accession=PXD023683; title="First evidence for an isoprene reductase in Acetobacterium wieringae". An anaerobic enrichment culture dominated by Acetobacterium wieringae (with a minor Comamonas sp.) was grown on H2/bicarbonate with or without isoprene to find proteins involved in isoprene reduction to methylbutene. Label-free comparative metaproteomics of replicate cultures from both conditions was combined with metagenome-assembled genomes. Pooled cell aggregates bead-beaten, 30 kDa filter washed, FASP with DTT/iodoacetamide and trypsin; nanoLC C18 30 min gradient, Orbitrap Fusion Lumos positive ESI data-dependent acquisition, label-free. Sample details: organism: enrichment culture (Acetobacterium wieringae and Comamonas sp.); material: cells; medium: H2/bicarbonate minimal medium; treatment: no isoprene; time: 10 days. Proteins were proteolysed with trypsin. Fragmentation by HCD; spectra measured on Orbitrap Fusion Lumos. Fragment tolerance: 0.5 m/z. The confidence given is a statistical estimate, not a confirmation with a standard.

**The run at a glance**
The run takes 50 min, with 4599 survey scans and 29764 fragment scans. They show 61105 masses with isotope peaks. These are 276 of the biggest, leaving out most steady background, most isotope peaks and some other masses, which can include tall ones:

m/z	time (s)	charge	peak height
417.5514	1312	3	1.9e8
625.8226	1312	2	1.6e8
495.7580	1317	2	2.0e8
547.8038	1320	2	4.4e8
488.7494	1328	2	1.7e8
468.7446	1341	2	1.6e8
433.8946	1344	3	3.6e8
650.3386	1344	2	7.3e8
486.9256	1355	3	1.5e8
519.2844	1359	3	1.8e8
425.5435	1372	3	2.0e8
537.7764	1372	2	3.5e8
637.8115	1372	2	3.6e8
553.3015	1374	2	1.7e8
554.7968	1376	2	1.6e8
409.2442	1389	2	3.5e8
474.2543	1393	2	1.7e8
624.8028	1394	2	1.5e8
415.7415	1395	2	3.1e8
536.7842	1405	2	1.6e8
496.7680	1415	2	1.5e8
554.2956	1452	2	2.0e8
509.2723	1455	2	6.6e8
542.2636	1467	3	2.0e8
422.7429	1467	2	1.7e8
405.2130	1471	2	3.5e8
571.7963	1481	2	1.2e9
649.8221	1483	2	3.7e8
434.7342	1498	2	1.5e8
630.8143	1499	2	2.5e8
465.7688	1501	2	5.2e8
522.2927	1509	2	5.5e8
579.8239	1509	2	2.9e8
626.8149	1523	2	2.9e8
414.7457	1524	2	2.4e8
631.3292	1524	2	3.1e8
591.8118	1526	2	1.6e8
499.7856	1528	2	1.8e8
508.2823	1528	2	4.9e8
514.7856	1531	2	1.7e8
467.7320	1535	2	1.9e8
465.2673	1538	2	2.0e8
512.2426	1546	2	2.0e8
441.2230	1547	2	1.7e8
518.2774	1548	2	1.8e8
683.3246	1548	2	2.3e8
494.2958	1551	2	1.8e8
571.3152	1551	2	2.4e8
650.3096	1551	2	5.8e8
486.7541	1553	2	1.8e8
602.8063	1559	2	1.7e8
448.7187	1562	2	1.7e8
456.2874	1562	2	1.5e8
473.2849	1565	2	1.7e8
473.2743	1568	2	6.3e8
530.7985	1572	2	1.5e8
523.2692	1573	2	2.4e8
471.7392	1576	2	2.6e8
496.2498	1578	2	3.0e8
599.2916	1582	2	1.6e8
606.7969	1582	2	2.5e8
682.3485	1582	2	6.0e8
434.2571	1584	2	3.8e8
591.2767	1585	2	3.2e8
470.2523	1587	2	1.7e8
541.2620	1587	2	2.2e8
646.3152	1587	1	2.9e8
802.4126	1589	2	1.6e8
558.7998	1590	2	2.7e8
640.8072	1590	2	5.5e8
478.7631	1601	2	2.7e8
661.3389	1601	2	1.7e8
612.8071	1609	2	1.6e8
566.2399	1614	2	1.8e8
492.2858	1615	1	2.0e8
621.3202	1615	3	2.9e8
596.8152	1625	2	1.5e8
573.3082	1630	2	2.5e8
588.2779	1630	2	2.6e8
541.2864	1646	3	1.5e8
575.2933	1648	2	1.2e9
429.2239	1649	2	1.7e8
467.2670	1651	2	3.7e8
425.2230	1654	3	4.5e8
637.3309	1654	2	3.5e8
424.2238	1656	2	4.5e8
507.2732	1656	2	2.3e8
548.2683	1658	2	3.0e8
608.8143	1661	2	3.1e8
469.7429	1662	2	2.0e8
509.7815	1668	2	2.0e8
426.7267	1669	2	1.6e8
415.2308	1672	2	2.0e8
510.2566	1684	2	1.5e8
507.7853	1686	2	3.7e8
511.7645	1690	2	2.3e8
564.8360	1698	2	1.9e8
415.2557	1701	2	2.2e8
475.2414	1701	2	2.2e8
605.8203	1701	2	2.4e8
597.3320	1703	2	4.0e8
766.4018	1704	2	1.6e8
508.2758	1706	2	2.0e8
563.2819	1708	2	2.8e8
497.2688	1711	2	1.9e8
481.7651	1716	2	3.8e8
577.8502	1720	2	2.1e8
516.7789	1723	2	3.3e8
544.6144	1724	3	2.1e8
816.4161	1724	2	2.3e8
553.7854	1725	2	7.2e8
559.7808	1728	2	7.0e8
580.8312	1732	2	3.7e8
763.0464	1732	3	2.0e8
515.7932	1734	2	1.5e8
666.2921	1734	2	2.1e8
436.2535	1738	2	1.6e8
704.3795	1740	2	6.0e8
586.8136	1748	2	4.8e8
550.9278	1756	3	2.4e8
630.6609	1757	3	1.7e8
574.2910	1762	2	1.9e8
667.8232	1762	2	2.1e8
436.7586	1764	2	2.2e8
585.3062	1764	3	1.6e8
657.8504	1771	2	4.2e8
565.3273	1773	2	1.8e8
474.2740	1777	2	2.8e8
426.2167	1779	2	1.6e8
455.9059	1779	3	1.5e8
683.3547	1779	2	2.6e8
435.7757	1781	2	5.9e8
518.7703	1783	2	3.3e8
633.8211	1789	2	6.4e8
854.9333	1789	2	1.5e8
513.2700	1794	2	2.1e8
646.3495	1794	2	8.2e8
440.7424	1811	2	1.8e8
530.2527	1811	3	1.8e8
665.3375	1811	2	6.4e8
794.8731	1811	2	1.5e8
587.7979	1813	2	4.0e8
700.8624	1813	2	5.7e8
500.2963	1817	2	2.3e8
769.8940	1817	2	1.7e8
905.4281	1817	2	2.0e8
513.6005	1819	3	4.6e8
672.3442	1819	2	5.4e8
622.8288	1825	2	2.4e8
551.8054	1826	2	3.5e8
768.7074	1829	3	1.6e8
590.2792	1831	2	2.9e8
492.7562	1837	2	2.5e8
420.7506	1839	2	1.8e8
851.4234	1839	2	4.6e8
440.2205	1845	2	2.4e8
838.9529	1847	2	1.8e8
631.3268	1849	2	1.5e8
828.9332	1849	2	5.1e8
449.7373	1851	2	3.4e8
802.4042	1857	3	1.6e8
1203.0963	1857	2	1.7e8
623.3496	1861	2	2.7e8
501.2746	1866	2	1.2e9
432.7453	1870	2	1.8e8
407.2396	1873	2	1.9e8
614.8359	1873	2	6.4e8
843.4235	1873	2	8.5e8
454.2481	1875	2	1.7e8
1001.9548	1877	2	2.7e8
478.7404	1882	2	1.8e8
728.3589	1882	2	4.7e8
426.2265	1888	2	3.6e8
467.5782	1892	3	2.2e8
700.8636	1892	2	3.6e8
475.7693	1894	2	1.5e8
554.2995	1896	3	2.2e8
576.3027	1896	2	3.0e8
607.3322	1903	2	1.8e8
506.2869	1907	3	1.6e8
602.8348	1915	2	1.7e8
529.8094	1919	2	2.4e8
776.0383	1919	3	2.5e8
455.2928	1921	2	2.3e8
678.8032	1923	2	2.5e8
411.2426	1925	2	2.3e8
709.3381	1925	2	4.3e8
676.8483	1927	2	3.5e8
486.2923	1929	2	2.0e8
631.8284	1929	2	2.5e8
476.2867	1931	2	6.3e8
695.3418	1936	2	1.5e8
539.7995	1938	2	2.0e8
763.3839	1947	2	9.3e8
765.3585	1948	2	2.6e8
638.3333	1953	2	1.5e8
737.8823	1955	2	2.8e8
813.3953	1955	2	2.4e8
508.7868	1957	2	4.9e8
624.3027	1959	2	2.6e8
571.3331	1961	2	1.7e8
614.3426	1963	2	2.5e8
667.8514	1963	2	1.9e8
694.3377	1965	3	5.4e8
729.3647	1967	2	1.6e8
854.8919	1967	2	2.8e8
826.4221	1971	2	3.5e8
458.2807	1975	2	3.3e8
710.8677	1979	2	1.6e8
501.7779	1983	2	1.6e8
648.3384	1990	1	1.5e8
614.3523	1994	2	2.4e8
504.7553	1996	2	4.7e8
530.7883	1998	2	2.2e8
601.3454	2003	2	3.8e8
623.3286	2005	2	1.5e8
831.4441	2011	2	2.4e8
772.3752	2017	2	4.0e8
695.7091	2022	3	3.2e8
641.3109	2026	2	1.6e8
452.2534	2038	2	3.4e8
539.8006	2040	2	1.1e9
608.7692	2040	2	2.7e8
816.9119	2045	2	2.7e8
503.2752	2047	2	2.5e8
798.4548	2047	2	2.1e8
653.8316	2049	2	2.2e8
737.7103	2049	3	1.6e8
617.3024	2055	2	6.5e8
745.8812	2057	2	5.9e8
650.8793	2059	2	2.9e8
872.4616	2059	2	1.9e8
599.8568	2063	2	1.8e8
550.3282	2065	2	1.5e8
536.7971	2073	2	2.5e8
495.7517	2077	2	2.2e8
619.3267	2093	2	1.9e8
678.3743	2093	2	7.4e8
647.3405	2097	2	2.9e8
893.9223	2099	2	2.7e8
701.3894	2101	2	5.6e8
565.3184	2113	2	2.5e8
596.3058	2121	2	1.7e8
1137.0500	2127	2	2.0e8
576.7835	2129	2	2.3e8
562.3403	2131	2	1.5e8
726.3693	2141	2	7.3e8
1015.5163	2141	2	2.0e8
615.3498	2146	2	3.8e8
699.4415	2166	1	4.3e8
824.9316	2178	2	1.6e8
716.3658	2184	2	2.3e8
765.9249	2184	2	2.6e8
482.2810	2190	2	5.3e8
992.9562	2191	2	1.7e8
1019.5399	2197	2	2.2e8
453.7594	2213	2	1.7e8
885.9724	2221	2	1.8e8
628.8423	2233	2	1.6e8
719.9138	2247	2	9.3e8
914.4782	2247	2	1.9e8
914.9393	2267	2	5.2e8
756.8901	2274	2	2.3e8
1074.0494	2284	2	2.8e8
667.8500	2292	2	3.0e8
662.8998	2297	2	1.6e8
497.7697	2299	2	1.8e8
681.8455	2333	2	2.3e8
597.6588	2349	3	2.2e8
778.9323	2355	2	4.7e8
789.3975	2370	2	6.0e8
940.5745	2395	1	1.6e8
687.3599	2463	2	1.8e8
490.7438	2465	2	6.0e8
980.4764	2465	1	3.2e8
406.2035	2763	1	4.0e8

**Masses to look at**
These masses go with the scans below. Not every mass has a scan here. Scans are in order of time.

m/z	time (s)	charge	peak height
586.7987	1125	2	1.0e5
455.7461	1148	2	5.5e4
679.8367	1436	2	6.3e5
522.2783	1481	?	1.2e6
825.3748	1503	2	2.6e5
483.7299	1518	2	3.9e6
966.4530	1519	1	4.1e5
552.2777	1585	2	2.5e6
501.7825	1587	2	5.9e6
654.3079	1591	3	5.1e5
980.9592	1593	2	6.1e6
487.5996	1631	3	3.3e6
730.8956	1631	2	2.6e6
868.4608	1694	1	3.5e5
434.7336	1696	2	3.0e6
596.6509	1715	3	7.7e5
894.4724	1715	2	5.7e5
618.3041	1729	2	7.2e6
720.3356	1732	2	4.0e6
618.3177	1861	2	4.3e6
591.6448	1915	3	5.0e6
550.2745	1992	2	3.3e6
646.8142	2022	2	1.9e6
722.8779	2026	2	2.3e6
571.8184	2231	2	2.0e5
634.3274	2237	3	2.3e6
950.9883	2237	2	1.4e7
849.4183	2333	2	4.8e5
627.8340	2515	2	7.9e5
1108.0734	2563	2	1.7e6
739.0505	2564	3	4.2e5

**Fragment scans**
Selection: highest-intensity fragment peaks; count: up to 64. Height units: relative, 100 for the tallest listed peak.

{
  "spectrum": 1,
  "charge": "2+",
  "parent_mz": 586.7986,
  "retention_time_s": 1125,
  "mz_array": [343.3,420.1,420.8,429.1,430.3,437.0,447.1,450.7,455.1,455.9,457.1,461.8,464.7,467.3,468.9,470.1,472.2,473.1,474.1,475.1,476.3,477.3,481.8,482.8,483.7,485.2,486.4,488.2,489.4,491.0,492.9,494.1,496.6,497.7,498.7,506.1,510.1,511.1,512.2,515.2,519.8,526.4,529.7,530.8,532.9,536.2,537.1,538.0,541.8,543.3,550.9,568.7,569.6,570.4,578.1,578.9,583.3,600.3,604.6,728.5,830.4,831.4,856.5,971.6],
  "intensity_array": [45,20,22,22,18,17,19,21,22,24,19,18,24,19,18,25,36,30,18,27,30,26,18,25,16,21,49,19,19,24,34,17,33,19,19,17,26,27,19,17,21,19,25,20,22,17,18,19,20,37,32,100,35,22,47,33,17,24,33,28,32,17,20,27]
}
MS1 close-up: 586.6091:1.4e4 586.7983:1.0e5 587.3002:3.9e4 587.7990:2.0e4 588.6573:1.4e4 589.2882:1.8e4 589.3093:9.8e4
Suggested sequence: SNDQKQEPVK [99%]
Peak annotations:
y3	343.3
y4	472.2
y8 2+	486.4
y9 2+	543.3
precursor-H2O 2+	578.1
y5-NH3	583.3
y5	600.3
y6	728.5
b7	830.4
b7 isotope	831.4
y7	856.5
y8	971.6

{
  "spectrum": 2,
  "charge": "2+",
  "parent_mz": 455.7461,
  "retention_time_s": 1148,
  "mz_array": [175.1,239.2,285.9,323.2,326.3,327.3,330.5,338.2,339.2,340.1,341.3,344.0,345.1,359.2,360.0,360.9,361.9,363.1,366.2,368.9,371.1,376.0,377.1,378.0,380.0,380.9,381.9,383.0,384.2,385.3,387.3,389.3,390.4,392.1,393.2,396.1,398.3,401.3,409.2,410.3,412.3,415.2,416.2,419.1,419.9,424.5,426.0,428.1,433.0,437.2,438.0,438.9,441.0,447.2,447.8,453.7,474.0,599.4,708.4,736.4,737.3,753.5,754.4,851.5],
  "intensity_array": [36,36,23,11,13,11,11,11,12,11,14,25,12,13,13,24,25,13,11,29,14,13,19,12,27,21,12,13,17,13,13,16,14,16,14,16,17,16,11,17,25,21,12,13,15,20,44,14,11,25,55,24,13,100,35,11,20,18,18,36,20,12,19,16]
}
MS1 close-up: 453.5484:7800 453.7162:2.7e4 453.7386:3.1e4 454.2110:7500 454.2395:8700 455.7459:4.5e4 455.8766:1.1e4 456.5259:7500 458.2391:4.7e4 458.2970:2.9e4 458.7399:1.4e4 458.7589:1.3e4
Suggested sequence: REELAHR [55%]
Peak annotations:
y1	175.1
y3-NH3	366.2
a3	387.3
b3-NH3	398.3
b3	415.2
precursor-H2O 2+	447.2
b5	599.4
b6	736.4
y6	754.4

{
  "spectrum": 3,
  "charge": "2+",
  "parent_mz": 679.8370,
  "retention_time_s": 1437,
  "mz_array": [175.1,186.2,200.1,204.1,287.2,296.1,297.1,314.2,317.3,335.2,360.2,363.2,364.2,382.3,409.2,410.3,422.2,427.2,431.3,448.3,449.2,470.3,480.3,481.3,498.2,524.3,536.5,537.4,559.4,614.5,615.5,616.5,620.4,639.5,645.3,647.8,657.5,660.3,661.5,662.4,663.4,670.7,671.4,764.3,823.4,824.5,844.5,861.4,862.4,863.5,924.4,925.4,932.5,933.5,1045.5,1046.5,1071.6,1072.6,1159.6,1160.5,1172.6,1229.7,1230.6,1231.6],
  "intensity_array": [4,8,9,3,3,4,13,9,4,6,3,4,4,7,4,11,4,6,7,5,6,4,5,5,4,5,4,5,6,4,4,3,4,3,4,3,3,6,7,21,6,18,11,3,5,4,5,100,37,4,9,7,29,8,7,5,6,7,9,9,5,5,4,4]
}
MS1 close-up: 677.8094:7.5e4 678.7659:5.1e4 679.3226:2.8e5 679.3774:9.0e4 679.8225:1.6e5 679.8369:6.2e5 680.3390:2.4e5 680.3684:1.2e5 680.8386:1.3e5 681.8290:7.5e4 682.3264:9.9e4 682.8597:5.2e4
Suggested sequence: QANLAPSTSEANR [98%]
Peak annotations:
y1	175.1
b2	200.1
b3-H2O	296.1
b3-NH3	297.1
b3	314.2
y3	360.2
b4-H2O	409.2
b4-NH3	410.3
b4	427.2
y8 2+	431.3
a5	470.3
b5-H2O	480.3
b5-NH3	481.3
b5	498.2
y6-NH3	660.3
precursor-H2O 2+	670.7
y7	764.3
y8	861.4
y8 isotope	862.4
y9	932.5
y9 isotope	933.5
y10	1045.5
y10 isotope	1046.5
y11	1159.6

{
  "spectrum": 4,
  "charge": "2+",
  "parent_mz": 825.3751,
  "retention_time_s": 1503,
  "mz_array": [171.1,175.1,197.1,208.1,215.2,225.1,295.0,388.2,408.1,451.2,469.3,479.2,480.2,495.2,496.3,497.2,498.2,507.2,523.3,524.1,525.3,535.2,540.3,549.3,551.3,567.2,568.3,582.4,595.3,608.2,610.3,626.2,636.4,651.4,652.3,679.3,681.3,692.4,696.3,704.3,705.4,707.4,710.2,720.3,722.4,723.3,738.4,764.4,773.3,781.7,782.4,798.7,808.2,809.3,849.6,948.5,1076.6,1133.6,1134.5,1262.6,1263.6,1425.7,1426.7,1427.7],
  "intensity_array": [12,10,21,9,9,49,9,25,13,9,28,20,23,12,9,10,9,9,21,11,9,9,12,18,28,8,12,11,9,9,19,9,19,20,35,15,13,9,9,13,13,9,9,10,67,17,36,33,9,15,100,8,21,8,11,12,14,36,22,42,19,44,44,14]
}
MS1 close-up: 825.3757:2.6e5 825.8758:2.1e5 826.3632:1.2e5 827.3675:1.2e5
Suggested sequence: SHYEGGAVETSDEIR [99%]
Peak annotations:
y1	175.1
a2	197.1
b2	225.1
b3	388.2
y6	720.3
b14 2+	738.4
y14 2+	782.4
y7	849.6
y8	948.5
y10	1076.6
y11	1133.6
y11 isotope	1134.5
y12	1262.6
y12 isotope	1263.6
y13	1425.7
y13 isotope	1426.7

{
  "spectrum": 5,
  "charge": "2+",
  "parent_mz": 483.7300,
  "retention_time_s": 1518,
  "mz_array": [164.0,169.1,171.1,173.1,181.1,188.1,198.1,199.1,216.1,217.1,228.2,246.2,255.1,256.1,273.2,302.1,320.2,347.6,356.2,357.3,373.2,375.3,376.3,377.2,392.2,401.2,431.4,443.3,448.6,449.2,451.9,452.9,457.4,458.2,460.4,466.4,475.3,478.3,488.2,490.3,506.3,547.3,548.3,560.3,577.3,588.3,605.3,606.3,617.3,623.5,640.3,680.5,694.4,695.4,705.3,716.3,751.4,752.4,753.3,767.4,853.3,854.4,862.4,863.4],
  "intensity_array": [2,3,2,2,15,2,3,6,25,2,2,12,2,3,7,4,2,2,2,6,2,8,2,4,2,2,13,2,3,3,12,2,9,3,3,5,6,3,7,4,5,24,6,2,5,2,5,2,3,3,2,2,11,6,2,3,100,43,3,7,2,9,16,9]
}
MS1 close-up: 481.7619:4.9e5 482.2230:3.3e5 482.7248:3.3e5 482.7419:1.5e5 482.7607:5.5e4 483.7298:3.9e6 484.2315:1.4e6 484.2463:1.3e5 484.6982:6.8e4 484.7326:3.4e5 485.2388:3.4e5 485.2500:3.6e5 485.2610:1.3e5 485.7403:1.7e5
Suggested sequence: SQGFGDEVK [99%]
Peak annotations:
a2	188.1
b2-H2O	198.1
b2-NH3	199.1
b2	216.1
y2-H2O	228.2
y2	246.2
b3-NH3	256.1
b3	273.2
y3-H2O	357.3
y3	375.3
a4	392.2
y8-H2O 2+	431.4
y4	490.3
y5	547.3
y5 isotope	548.3
y6	694.4
y6 isotope	695.4
y7	751.4
y7 isotope	752.4
y8-NH3	862.4
y8-NH3 isotope	863.4

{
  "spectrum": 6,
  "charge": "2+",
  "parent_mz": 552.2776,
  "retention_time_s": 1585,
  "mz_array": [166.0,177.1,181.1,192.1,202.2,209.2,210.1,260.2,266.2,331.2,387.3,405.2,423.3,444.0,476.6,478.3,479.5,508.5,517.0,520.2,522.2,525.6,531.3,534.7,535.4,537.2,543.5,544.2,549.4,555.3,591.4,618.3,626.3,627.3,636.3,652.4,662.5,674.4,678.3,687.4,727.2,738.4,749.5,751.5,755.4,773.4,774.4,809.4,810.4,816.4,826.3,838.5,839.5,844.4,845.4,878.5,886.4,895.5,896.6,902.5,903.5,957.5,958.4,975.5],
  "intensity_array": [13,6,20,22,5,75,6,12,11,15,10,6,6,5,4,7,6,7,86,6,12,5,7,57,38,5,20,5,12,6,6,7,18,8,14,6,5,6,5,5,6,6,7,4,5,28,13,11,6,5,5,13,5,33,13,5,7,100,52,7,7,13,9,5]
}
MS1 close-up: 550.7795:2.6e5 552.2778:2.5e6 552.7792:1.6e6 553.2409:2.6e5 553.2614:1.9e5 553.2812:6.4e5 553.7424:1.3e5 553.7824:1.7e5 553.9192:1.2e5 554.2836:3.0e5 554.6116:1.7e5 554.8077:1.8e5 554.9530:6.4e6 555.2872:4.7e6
Suggested sequence: AHGSSDAFAIK [99%]
Peak annotations:
a2	181.1
b2-NH3	192.1
b2	209.2
y2	260.2
b3	266.2
y3	331.2
b8 2+	387.3
y4	478.3
y10 2+	517.0
b6-H2O	537.2
precursor-H2O 2+	543.5
y5	549.4
b6	555.3
b7	626.3
b7 isotope	627.3
y7	751.5
b8-H2O	755.4
b8	773.4
b8 isotope	774.4
a9	816.4
b9-H2O	826.3
y8	838.5
y8 isotope	839.5
b9	844.4
b9 isotope	845.4
y9-NH3	878.5
y9	895.5
y9 isotope	896.6
b10	957.5
b10 isotope	958.4

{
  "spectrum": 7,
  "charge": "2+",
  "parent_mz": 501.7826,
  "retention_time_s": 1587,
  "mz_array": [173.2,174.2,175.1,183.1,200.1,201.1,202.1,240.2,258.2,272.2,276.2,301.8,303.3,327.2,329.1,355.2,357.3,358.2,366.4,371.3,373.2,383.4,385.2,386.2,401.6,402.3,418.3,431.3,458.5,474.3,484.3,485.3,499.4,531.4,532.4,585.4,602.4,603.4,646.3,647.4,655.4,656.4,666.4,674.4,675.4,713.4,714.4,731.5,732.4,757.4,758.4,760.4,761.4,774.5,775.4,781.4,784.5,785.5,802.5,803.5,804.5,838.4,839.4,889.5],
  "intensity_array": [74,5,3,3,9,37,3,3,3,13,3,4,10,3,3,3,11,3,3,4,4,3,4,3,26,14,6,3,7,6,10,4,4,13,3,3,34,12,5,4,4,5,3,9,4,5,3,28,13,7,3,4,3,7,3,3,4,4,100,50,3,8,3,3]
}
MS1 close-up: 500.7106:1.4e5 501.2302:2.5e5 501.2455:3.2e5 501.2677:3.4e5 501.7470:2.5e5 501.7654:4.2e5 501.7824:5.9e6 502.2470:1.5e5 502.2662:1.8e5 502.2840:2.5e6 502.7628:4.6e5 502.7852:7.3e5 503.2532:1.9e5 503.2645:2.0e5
Suggested sequence: SIAEALDRK [99%]
Peak annotations:
a2	173.2
b2-H2O	183.1
b2	201.1
b3	272.2
y5 2+	301.8
y2	303.3
y6-H2O 2+	357.3
a4	373.2
y7 2+	401.6
y3	418.3
y4	531.4
y4 isotope	532.4
y5	602.4
y5 isotope	603.4
y6-H2O	713.4
y6	731.5
y6 isotope	732.4
y7-H2O	784.5
y7	802.5
y7 isotope	803.5
b8-H2O	838.4

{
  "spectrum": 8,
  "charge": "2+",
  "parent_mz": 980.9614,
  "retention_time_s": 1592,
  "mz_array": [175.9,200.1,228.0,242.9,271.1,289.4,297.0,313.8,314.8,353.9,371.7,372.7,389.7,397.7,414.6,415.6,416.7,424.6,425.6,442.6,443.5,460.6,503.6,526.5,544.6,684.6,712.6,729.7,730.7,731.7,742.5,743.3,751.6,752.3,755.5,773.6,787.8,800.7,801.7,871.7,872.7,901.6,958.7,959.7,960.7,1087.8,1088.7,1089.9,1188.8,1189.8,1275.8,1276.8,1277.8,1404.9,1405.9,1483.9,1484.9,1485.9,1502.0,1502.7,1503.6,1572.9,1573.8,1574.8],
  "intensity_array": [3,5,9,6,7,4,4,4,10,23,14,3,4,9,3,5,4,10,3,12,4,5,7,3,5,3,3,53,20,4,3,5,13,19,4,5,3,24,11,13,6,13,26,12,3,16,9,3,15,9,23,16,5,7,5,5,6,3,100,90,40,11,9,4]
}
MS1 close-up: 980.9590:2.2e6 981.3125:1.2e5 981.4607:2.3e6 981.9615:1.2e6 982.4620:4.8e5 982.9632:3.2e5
Suggested sequence: ESATAPESTESAAPESQLR [99%]
Peak annotations:
b5	460.6
y4	503.6
y10 2+	544.6
y6-NH3	712.6
y6	729.7
y6 isotope	730.7
y14-H2O 2+	742.5
y14 2+	751.6
b8-H2O	755.5
b8	773.6
y7	800.7
y7 isotope	801.7
y8	871.7
y8 isotope	872.7
y9	958.7
y9 isotope	959.7
y10	1087.8
y10 isotope	1088.7
y11	1188.8
y11 isotope	1189.8
y12	1275.8
y12 isotope	1276.8
y13	1404.9
y13 isotope	1405.9
y14-H2O	1483.9
y14-NH3	1484.9
y14-NH3 isotope	1485.9
y14	1502.0
y15	1572.9
y15 isotope	1573.8

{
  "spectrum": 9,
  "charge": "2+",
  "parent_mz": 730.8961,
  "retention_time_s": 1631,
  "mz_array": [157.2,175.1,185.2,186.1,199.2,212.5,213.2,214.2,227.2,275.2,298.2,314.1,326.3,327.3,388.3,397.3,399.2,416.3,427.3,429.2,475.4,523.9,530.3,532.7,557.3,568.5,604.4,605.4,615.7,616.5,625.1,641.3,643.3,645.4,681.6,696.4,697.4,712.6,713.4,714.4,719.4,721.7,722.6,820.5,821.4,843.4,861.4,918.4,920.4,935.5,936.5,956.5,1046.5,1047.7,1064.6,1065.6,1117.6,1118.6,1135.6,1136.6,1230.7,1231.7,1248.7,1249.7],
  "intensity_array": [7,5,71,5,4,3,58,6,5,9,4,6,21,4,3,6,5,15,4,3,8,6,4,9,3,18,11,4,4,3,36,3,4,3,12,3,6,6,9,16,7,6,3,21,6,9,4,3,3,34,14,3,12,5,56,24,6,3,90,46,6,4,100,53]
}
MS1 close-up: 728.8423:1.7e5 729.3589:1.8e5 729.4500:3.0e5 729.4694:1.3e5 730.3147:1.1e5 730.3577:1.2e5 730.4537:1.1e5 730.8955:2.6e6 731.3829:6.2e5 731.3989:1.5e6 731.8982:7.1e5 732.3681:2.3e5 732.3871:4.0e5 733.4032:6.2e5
Suggested sequence: VILAEDTDESIKK [99%]
Peak annotations:
a2	185.2
b2	213.2
y2	275.2
a3	298.2
b3	326.3
y3	388.3
b4	397.3
y4	475.4
y9 2+	532.7
y10 2+	568.5
y5	604.4
y5 isotope	605.4
y11 2+	625.1
b6	641.3
y12 2+	681.6
a7	714.4
y6	719.4
y7	820.5
y7 isotope	821.4
y8-NH3	918.4
y8	935.5
y8 isotope	936.5
y9-H2O	1046.5
y9-H2O isotope	1047.7
y9	1064.6
y9 isotope	1065.6
y10-H2O	1117.6
y10	1135.6
y10 isotope	1136.6
y11-H2O	1230.7
y11	1248.7
y11 isotope	1249.7

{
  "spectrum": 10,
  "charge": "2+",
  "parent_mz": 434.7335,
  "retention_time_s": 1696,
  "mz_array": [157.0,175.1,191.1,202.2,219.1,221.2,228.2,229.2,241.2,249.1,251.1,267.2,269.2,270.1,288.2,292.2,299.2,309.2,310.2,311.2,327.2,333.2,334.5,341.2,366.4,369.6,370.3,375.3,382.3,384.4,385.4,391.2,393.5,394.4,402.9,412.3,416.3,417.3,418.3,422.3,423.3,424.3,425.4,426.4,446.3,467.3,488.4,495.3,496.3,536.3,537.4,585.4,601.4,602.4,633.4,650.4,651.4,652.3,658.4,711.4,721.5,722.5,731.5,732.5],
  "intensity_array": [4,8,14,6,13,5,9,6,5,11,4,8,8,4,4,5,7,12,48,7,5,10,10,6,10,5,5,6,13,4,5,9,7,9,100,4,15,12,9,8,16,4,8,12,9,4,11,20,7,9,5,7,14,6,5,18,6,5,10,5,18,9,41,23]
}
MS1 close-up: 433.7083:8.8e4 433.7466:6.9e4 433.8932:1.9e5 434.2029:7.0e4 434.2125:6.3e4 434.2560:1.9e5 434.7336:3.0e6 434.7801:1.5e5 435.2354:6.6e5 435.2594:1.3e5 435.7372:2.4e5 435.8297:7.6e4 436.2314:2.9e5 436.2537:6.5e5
Suggested sequence: M(+15.99)ANLLYK [99%]
Peak annotations:
a2	191.1
b2	219.1
y2-H2O	292.2
y2	310.2
b3	333.2
y3	423.3
y3 isotope	424.3
b4	446.3
y4	536.3
y5-NH3	633.4
y5	650.4
y5 isotope	651.4
y6	721.5

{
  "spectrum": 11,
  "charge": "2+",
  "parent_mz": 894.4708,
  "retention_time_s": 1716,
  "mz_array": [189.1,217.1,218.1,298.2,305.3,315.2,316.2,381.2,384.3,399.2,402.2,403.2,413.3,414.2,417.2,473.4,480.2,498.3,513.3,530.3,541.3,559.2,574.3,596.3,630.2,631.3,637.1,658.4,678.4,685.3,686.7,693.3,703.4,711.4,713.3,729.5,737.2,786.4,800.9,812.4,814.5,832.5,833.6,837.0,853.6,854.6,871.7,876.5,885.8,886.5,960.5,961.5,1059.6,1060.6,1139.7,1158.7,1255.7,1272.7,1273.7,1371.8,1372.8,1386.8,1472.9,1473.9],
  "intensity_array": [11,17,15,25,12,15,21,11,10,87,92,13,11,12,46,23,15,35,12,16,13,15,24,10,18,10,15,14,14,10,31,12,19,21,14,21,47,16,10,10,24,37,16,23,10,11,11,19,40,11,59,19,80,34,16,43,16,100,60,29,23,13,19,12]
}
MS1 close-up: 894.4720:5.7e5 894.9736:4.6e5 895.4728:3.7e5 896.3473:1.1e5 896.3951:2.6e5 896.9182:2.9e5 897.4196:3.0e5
Suggested sequence: DTVTVNVVKEETAPSAK [99%]
Peak annotations:
a2	189.1
b2	217.1
b3-H2O	298.2
y3	305.3
b3	316.2
y4-H2O	384.3
b4-H2O	399.2
y4	402.2
y4 isotope	403.2
b4	417.2
y5	473.4
b5-H2O	498.3
y10 2+	530.3
y6	574.3
b6	630.2
b6 isotope	631.3
y12 2+	637.1
b12 2+	658.4
y13 2+	686.7
y7	703.4
b7-H2O	711.4
b7	729.5
y14 2+	737.2
y8	832.5
y8 isotope	833.6
y16 2+	837.0
precursor-H2O 2+	885.8
y9	960.5
y9 isotope	961.5
y10	1059.6
y10 isotope	1060.6
y11	1158.7
y12-NH3	1255.7
y12	1272.7
y12 isotope	1273.7
y13	1371.8
y13 isotope	1372.8
b13	1386.8
y14	1472.9
y14 isotope	1473.9

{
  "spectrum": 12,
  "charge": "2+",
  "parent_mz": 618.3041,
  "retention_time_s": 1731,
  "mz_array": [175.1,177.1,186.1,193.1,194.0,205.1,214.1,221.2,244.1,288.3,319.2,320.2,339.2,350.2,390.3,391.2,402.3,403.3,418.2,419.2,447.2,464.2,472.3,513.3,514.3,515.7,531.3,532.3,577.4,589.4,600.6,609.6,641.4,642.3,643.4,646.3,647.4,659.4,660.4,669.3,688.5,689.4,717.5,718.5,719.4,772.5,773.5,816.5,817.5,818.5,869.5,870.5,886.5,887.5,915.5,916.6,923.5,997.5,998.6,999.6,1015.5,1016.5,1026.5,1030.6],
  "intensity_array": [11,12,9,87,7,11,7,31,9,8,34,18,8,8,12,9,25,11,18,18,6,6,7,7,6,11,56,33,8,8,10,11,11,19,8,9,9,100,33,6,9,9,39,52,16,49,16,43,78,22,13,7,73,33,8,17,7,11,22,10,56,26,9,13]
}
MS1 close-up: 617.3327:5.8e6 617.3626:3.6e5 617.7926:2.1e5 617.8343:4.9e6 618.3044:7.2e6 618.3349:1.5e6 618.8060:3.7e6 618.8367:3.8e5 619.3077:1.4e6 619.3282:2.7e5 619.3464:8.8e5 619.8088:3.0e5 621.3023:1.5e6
Suggested sequence: GYENLQENLR [99%]
Peak annotations:
y1	175.1
a2	193.1
b2	221.2
y2	288.3
b3	350.2
y3	402.3
b4-NH3	447.2
b4	464.2
y4-H2O	513.3
y4	531.3
b5	577.4
precursor-H2O 2+	609.6
y5-H2O	641.4
y5-NH3	642.3
y5-NH3 isotope	643.4
y5	659.4
y5 isotope	660.4
y6	772.5
y6 isotope	773.5
y7-NH3	869.5
y7-NH3 isotope	870.5
y7	886.5
y7 isotope	887.5
y8-H2O	997.5
y8-NH3	998.6
y8-NH3 isotope	999.6
y8	1015.5
y8 isotope	1016.5

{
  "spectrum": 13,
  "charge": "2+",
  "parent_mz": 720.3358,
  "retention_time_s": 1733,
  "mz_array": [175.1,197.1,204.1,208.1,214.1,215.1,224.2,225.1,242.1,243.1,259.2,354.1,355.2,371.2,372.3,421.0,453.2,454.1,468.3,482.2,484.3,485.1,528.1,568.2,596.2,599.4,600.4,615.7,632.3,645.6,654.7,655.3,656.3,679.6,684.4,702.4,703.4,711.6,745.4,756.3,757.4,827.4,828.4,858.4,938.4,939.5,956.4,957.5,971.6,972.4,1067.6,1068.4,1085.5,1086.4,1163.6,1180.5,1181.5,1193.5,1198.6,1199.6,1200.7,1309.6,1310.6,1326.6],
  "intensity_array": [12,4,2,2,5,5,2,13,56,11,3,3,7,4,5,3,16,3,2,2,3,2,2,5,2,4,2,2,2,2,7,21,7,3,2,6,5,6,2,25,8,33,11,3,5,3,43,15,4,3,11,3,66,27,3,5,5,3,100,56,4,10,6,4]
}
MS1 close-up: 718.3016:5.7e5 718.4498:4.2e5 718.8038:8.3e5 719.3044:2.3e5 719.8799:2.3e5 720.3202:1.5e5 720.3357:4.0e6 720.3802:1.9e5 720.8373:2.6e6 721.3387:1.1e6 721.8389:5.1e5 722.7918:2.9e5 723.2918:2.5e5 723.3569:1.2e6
Suggested sequence: IQIEEATSDYDR [99%]
Peak annotations:
y1	175.1
a2	214.1
b2-H2O	224.2
b2-NH3	225.1
b2	242.1
b3	355.2
y3	453.2
y3 isotope	454.1
b4	484.3
y4	568.2
b5-NH3	596.2
y5	655.3
y5 isotope	656.3
b6	684.4
y6	756.3
y7	827.4
y7 isotope	828.4
y8-H2O	938.4
y8	956.4
y8 isotope	957.5
y9-H2O	1067.6
y9	1085.5
y9 isotope	1086.4
y10-H2O	1180.5
y10	1198.6
y10 isotope	1199.6
y11-NH3	1309.6
y11-NH3 isotope	1310.6
y11	1326.6

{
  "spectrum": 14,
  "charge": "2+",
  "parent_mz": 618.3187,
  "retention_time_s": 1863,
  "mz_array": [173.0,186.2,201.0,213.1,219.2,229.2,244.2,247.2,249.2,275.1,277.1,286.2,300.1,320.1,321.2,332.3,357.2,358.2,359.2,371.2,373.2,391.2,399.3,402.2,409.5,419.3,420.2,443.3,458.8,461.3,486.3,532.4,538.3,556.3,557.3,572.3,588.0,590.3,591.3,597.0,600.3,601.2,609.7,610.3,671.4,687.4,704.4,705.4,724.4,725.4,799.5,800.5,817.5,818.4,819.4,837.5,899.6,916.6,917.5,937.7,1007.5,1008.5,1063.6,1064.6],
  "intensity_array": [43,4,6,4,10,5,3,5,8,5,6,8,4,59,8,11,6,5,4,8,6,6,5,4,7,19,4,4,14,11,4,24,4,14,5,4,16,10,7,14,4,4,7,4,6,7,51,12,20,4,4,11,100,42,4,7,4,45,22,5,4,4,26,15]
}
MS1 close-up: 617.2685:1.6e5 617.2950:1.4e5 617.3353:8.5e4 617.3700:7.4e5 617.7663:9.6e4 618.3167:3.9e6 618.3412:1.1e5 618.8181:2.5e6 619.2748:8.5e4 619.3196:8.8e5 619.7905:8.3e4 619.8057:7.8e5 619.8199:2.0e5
Suggested sequence: (+43.01)-EFVLNEEGKK [90%]
Peak annotations:
b1	173.0
y2	275.1
b2	320.1
y3	332.3
a3	391.2
b3	419.3
b3 isotope	420.2
y4-H2O	443.3
y8 2+	458.8
y4	461.3
b4 or y9 2+	532.4
y5-H2O	572.3
y5	590.3
y6-NH3	687.4
y6	704.4
y6 isotope	705.4
y7-H2O	799.5
y7-NH3	800.5
y7	817.5
y7 isotope	818.4
y8-NH3	899.6
y8	916.6
y8 isotope	917.5
y9	1063.6
y9 isotope	1064.6

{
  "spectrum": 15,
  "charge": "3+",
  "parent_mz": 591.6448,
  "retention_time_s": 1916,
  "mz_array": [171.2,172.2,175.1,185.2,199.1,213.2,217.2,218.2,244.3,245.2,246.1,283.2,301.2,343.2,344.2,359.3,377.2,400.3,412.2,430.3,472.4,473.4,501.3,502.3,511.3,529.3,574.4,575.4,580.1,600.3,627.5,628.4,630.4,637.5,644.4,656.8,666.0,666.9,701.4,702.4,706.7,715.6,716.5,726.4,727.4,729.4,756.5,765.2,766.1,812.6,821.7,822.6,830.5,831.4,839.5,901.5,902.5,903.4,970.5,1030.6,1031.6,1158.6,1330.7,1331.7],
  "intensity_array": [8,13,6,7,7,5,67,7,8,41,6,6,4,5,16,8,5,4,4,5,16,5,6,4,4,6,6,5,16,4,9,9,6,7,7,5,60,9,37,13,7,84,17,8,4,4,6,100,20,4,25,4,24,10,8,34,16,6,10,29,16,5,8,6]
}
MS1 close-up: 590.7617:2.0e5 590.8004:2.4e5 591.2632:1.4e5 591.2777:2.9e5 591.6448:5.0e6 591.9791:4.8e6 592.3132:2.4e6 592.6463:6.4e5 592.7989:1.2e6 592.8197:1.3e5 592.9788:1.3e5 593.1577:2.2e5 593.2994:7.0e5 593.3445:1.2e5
Suggested sequence: MLVVGDKEAEGGDLALR [99%]
Peak annotations:
y1	175.1
a2	217.2
b2	245.2
b3	344.2
y3	359.3
y4	472.4
y4 isotope	473.4
y11 2+	580.1
y6-NH3	627.5
y12 2+	637.5
y6	644.4
y13 2+	666.0
y7	701.4
y7 isotope	702.4
y14 2+	715.6
b7-NH3	726.4
b7-NH3 isotope	727.4
y15 2+	765.2
y16 2+	821.7
y8	830.5
y8 isotope	831.4
y9	901.5
y9 isotope	902.5
y10	1030.6
y10 isotope	1031.6
y11	1158.6
y13	1330.7
y13 isotope	1331.7

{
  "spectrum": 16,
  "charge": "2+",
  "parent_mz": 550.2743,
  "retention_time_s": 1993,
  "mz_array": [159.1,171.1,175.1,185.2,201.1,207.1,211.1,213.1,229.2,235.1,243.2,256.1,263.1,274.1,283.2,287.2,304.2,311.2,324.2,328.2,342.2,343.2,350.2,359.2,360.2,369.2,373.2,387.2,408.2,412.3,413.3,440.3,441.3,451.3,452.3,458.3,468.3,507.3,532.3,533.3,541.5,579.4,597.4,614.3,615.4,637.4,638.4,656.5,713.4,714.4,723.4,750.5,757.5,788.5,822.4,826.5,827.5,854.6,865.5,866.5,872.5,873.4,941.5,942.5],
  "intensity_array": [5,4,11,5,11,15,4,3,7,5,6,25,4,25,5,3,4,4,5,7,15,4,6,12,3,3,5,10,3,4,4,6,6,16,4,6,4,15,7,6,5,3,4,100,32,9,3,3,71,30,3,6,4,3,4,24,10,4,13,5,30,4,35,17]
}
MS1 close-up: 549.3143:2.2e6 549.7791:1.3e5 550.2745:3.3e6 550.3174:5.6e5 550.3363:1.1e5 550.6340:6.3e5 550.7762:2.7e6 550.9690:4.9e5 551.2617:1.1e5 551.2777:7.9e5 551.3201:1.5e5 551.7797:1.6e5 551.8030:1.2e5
Suggested sequence: GTDLVYFER [99%]
Peak annotations:
b2	159.1
y1	175.1
b3-H2O	256.1
b3	274.1
y2-NH3	287.2
y2	304.2
a4	359.2
b4-H2O	369.2
b4	387.2
y3	451.3
y3 isotope	452.3
b5-H2O	468.3
y4-NH3	597.4
y4	614.3
y4 isotope	615.4
y5	713.4
y5 isotope	714.4
y6	826.5
y6 isotope	827.5
y7	941.5
y7 isotope	942.5

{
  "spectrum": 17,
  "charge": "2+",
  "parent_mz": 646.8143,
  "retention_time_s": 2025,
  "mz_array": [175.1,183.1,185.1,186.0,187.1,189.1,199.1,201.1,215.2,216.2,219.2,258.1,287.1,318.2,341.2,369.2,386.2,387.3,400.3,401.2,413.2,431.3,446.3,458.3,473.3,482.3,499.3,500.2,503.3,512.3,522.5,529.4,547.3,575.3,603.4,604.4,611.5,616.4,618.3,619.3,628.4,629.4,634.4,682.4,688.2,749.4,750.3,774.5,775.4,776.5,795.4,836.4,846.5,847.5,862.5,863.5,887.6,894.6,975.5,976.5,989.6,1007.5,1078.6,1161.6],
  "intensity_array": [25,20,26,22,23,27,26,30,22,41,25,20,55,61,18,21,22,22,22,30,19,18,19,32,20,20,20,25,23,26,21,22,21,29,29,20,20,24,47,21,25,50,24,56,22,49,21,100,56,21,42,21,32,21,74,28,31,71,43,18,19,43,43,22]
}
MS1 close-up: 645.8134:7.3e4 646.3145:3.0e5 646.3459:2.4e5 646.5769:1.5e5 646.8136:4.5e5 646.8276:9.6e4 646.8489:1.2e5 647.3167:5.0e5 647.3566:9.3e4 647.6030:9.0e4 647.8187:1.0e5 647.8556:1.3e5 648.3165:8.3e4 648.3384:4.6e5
Suggested sequence: MGEIIDMGVEAK [98%]
Peak annotations:
b2	189.1
y2-NH3	201.1
b3	318.2
b4-H2O	413.2
b4	431.3
y4	446.3
y5	503.3
y6-H2O	616.4
y6	634.4
y7	749.4
y7 isotope	750.3
y8	862.5
y8 isotope	863.5
y9	975.5
y9 isotope	976.5
y11	1161.6

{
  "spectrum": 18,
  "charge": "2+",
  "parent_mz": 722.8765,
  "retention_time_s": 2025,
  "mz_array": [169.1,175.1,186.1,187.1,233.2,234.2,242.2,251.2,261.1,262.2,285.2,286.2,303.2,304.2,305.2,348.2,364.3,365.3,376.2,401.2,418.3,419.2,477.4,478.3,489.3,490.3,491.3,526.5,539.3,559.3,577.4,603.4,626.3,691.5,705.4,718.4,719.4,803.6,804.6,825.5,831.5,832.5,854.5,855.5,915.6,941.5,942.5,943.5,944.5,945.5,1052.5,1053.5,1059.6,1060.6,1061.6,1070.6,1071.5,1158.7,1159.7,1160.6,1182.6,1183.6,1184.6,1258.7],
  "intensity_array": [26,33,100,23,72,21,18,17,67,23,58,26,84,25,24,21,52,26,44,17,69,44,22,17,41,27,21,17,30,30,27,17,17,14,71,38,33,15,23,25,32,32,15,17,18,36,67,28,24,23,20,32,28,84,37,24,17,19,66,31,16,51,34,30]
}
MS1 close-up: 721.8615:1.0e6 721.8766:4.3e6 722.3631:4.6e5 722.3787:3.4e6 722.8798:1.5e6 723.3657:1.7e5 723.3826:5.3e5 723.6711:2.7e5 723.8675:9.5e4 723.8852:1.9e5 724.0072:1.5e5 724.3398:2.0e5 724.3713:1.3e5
Suggested sequence: GQVVDLIDNADGVK at M+2 [75%]; GQVVDLIDN(+0.98)ADGVK at M+1 [15%]
Peak annotations under the best match:
b2-NH3	169.1
b2	186.1
b3	285.2
y3	303.2
y4-NH3	401.2
y4	418.3
y5	489.3
y6	603.4
y7	718.4
y8	831.5
y9	944.5
y10	1059.6
y11	1158.7

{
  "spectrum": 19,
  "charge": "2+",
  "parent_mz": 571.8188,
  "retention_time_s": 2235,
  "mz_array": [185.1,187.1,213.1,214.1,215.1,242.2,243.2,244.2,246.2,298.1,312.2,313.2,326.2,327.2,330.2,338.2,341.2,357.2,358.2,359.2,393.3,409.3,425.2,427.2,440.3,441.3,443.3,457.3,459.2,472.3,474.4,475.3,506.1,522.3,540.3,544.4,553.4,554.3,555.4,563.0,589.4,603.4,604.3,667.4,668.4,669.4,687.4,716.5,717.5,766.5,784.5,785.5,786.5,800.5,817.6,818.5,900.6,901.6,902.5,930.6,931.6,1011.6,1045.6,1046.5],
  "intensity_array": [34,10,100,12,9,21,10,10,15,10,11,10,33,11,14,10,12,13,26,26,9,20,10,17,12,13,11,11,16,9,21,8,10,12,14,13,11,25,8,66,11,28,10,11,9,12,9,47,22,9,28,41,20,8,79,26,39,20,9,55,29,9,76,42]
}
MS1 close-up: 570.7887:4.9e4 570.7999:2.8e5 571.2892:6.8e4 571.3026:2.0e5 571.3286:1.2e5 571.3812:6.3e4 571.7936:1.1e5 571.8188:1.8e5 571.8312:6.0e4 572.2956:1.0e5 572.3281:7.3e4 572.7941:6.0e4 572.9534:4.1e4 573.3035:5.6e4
Suggested sequence: PDLTIEDLVK [99%]
Peak annotations:
a2	185.1
b2	213.1
y2	246.2
a3	298.1
b3	326.2
y3	359.2
b4-H2O	409.3
b4	427.2
y4-NH3	457.3
y4	474.4
y4 isotope	475.3
b5-H2O	522.3
b5	540.3
precursor-H2O 2+	563.0
y5	603.4
y5 isotope	604.3
b6	669.4
y6	716.5
y6 isotope	717.5
b7	784.5
y7-NH3	800.5
y7	817.6
y7 isotope	818.5
y8	930.6
y8 isotope	931.6
y9	1045.6
y9 isotope	1046.5

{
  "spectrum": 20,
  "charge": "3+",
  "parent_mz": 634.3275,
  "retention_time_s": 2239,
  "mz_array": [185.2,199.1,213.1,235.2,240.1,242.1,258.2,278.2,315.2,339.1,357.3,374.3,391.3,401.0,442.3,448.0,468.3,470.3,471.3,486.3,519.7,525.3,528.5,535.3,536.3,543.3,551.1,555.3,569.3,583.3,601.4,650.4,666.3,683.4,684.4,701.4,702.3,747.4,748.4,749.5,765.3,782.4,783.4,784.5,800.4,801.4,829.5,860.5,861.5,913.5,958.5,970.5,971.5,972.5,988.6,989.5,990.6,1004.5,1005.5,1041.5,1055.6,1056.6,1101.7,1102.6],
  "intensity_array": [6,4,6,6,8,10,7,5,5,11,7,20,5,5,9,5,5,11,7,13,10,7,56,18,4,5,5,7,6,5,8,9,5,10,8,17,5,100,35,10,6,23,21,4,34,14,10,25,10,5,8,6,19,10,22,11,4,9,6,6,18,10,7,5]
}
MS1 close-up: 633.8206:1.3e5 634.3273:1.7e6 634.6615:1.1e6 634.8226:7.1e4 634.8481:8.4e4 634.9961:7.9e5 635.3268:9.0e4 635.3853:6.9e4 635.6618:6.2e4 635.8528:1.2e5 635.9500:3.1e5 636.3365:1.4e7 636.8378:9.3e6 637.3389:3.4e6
Suggested sequence: EQVETNVLQLPDSGLMK [99%]
Peak annotations:
b2-H2O	240.1
b2	258.2
y2	278.2
b3-H2O	339.1
b3	357.3
y3-NH3 or y7 2+	374.3
y3	391.3
b4-H2O	468.3
b4	486.3
y5	535.3
y5 isotope	536.3
y6	650.4
b6-H2O	683.4
b6	701.4
b6 isotope	702.3
y7	747.4
y7 isotope	748.4
b7-H2O	782.4
b7	800.4
b7 isotope	801.4
y8	860.5
y8 isotope	861.5
b8	913.5
y9-NH3	971.5
y9-NH3 isotope	972.5
y9	988.6
y9 isotope	989.5
b9	1041.5
y10	1101.7
y10 isotope	1102.6

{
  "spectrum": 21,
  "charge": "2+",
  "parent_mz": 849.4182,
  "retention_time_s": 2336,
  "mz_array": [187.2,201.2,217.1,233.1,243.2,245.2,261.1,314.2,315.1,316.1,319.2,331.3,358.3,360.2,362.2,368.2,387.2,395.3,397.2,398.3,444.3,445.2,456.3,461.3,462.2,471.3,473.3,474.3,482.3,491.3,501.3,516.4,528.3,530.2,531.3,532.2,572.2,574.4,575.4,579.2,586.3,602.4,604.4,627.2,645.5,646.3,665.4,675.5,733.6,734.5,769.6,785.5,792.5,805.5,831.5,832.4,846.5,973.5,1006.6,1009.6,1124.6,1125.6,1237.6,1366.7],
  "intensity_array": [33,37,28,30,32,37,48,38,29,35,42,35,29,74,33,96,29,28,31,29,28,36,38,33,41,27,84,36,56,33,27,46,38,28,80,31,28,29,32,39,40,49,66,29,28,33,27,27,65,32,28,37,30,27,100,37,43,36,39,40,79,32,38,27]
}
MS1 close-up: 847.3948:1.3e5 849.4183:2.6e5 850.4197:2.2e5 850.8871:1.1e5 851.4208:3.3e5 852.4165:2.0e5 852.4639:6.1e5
Suggested sequence: VTMEIDYLSAIEEGK [99%]
Peak annotations:
b2	201.2
b3-H2O	314.2
y7-H2O 2+	358.3
y4-H2O	444.3
b4	461.3
y4	462.2
b5	574.4
y5	575.4
y6	646.3
y7	733.6
y7 isotope	734.5
y8	846.5
y9	1009.6
y10	1124.6
y10 isotope	1125.6
y11	1237.6
y12	1366.7

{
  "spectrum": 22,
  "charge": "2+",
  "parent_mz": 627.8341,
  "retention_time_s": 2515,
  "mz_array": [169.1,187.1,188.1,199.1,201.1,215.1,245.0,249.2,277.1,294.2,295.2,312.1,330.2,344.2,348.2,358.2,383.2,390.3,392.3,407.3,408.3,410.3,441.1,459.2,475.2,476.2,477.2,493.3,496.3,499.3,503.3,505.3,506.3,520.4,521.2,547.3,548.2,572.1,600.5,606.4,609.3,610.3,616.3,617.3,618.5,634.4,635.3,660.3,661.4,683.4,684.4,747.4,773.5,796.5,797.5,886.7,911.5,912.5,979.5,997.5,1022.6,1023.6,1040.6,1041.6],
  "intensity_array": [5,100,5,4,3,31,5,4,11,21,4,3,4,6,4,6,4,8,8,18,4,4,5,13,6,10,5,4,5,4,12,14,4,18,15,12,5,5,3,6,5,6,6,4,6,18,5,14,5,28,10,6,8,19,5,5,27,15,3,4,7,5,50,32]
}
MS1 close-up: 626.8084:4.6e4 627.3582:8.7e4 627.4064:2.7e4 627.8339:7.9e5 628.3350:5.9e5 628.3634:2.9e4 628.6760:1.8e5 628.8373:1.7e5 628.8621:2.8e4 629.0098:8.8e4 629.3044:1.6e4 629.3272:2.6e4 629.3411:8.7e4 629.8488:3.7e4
Suggested sequence: DVEDIYLIFK [99%]
Peak annotations:
a2	187.1
b2	215.1
y2-NH3	277.1
y2	294.2
b3	344.2
y3	407.3
y3 isotope	408.3
b4-H2O	441.1
b4	459.2
y4-NH3	503.3
y4	520.4
y5	683.4
y5 isotope	684.4
y6	796.5
y6 isotope	797.5
y7	911.5
y7 isotope	912.5
y8-H2O	1022.6
y8	1040.6
y8 isotope	1041.6

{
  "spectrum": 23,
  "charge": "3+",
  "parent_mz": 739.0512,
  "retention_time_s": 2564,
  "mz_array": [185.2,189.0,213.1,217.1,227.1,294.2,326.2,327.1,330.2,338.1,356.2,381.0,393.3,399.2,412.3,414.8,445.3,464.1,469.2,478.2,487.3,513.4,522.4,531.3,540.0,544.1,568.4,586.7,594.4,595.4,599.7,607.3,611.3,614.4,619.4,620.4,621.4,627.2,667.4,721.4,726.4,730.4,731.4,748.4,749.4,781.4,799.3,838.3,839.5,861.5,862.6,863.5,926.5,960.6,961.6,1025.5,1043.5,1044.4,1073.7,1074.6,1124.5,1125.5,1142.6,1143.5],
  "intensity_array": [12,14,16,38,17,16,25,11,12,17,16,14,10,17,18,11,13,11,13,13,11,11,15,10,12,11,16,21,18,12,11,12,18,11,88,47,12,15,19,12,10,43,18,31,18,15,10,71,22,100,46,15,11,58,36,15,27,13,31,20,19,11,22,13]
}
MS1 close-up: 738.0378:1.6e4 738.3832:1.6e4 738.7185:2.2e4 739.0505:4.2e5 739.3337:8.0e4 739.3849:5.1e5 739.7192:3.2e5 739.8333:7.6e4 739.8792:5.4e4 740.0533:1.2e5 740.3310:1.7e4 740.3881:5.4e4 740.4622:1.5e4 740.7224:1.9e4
Suggested sequence: SELSLDDGPEVLVLEPEVFK [99%]
Peak annotations:
a2	189.0
b2	217.1
y2	294.2
b3	330.2
y3	393.3
b4-H2O	399.2
b10-H2O 2+	513.4
y4	522.4
y5	619.4
y5 isotope	620.4
y6-H2O	730.4
y6	748.4
y6 isotope	749.4
b16-H2O 2+	838.3
y7	861.5
y7 isotope	862.6
y8	960.6
b10-H2O	1025.5
b10	1043.5
b10 isotope	1044.4
y9	1073.7
y9 isotope	1074.6
b11-H2O	1124.5
b11-H2O isotope	1125.5
b11	1142.6
b11 isotope	1143.5

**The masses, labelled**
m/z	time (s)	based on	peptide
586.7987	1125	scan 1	SNDQKQEPVK
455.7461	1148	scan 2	REELAHR (uncertain)
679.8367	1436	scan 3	QANLAPSTSEANR
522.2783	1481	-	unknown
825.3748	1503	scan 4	SHYEGGAVETSDEIR
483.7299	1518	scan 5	SQGFGDEVK
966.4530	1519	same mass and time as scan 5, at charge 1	SQGFGDEVK
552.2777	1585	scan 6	AHGSSDAFAIK
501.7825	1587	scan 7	SIAEALDRK
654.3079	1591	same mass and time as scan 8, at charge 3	ESATAPESTESAAPESQLR
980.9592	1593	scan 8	ESATAPESTESAAPESQLR
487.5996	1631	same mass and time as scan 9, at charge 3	VILAEDTDESIKK
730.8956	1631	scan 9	VILAEDTDESIKK
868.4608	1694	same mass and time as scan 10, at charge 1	M(+15.99)ANLLYK
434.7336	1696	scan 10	M(+15.99)ANLLYK
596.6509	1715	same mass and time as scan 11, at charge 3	DTVTVNVVKEETAPSAK
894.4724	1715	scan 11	DTVTVNVVKEETAPSAK
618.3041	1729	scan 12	GYENLQENLR
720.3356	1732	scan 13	IQIEEATSDYDR
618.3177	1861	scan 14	(+43.01)-EFVLNEEGKK
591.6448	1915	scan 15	MLVVGDKEAEGGDLALR
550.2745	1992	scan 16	GTDLVYFER
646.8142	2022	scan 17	MGEIIDMGVEAK
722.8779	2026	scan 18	GQVVDLIDNADGVK at M+2 (uncertain)
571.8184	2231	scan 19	PDLTIEDLVK
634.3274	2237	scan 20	EQVETNVLQLPDSGLMK
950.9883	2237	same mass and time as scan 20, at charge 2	EQVETNVLQLPDSGLMK
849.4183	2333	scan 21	VTMEIDYLSAIEEGK
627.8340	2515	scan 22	DVEDIYLIFK
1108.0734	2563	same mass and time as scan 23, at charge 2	SELSLDDGPEVLVLEPEVFK
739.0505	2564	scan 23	SELSLDDGPEVLVLEPEVFK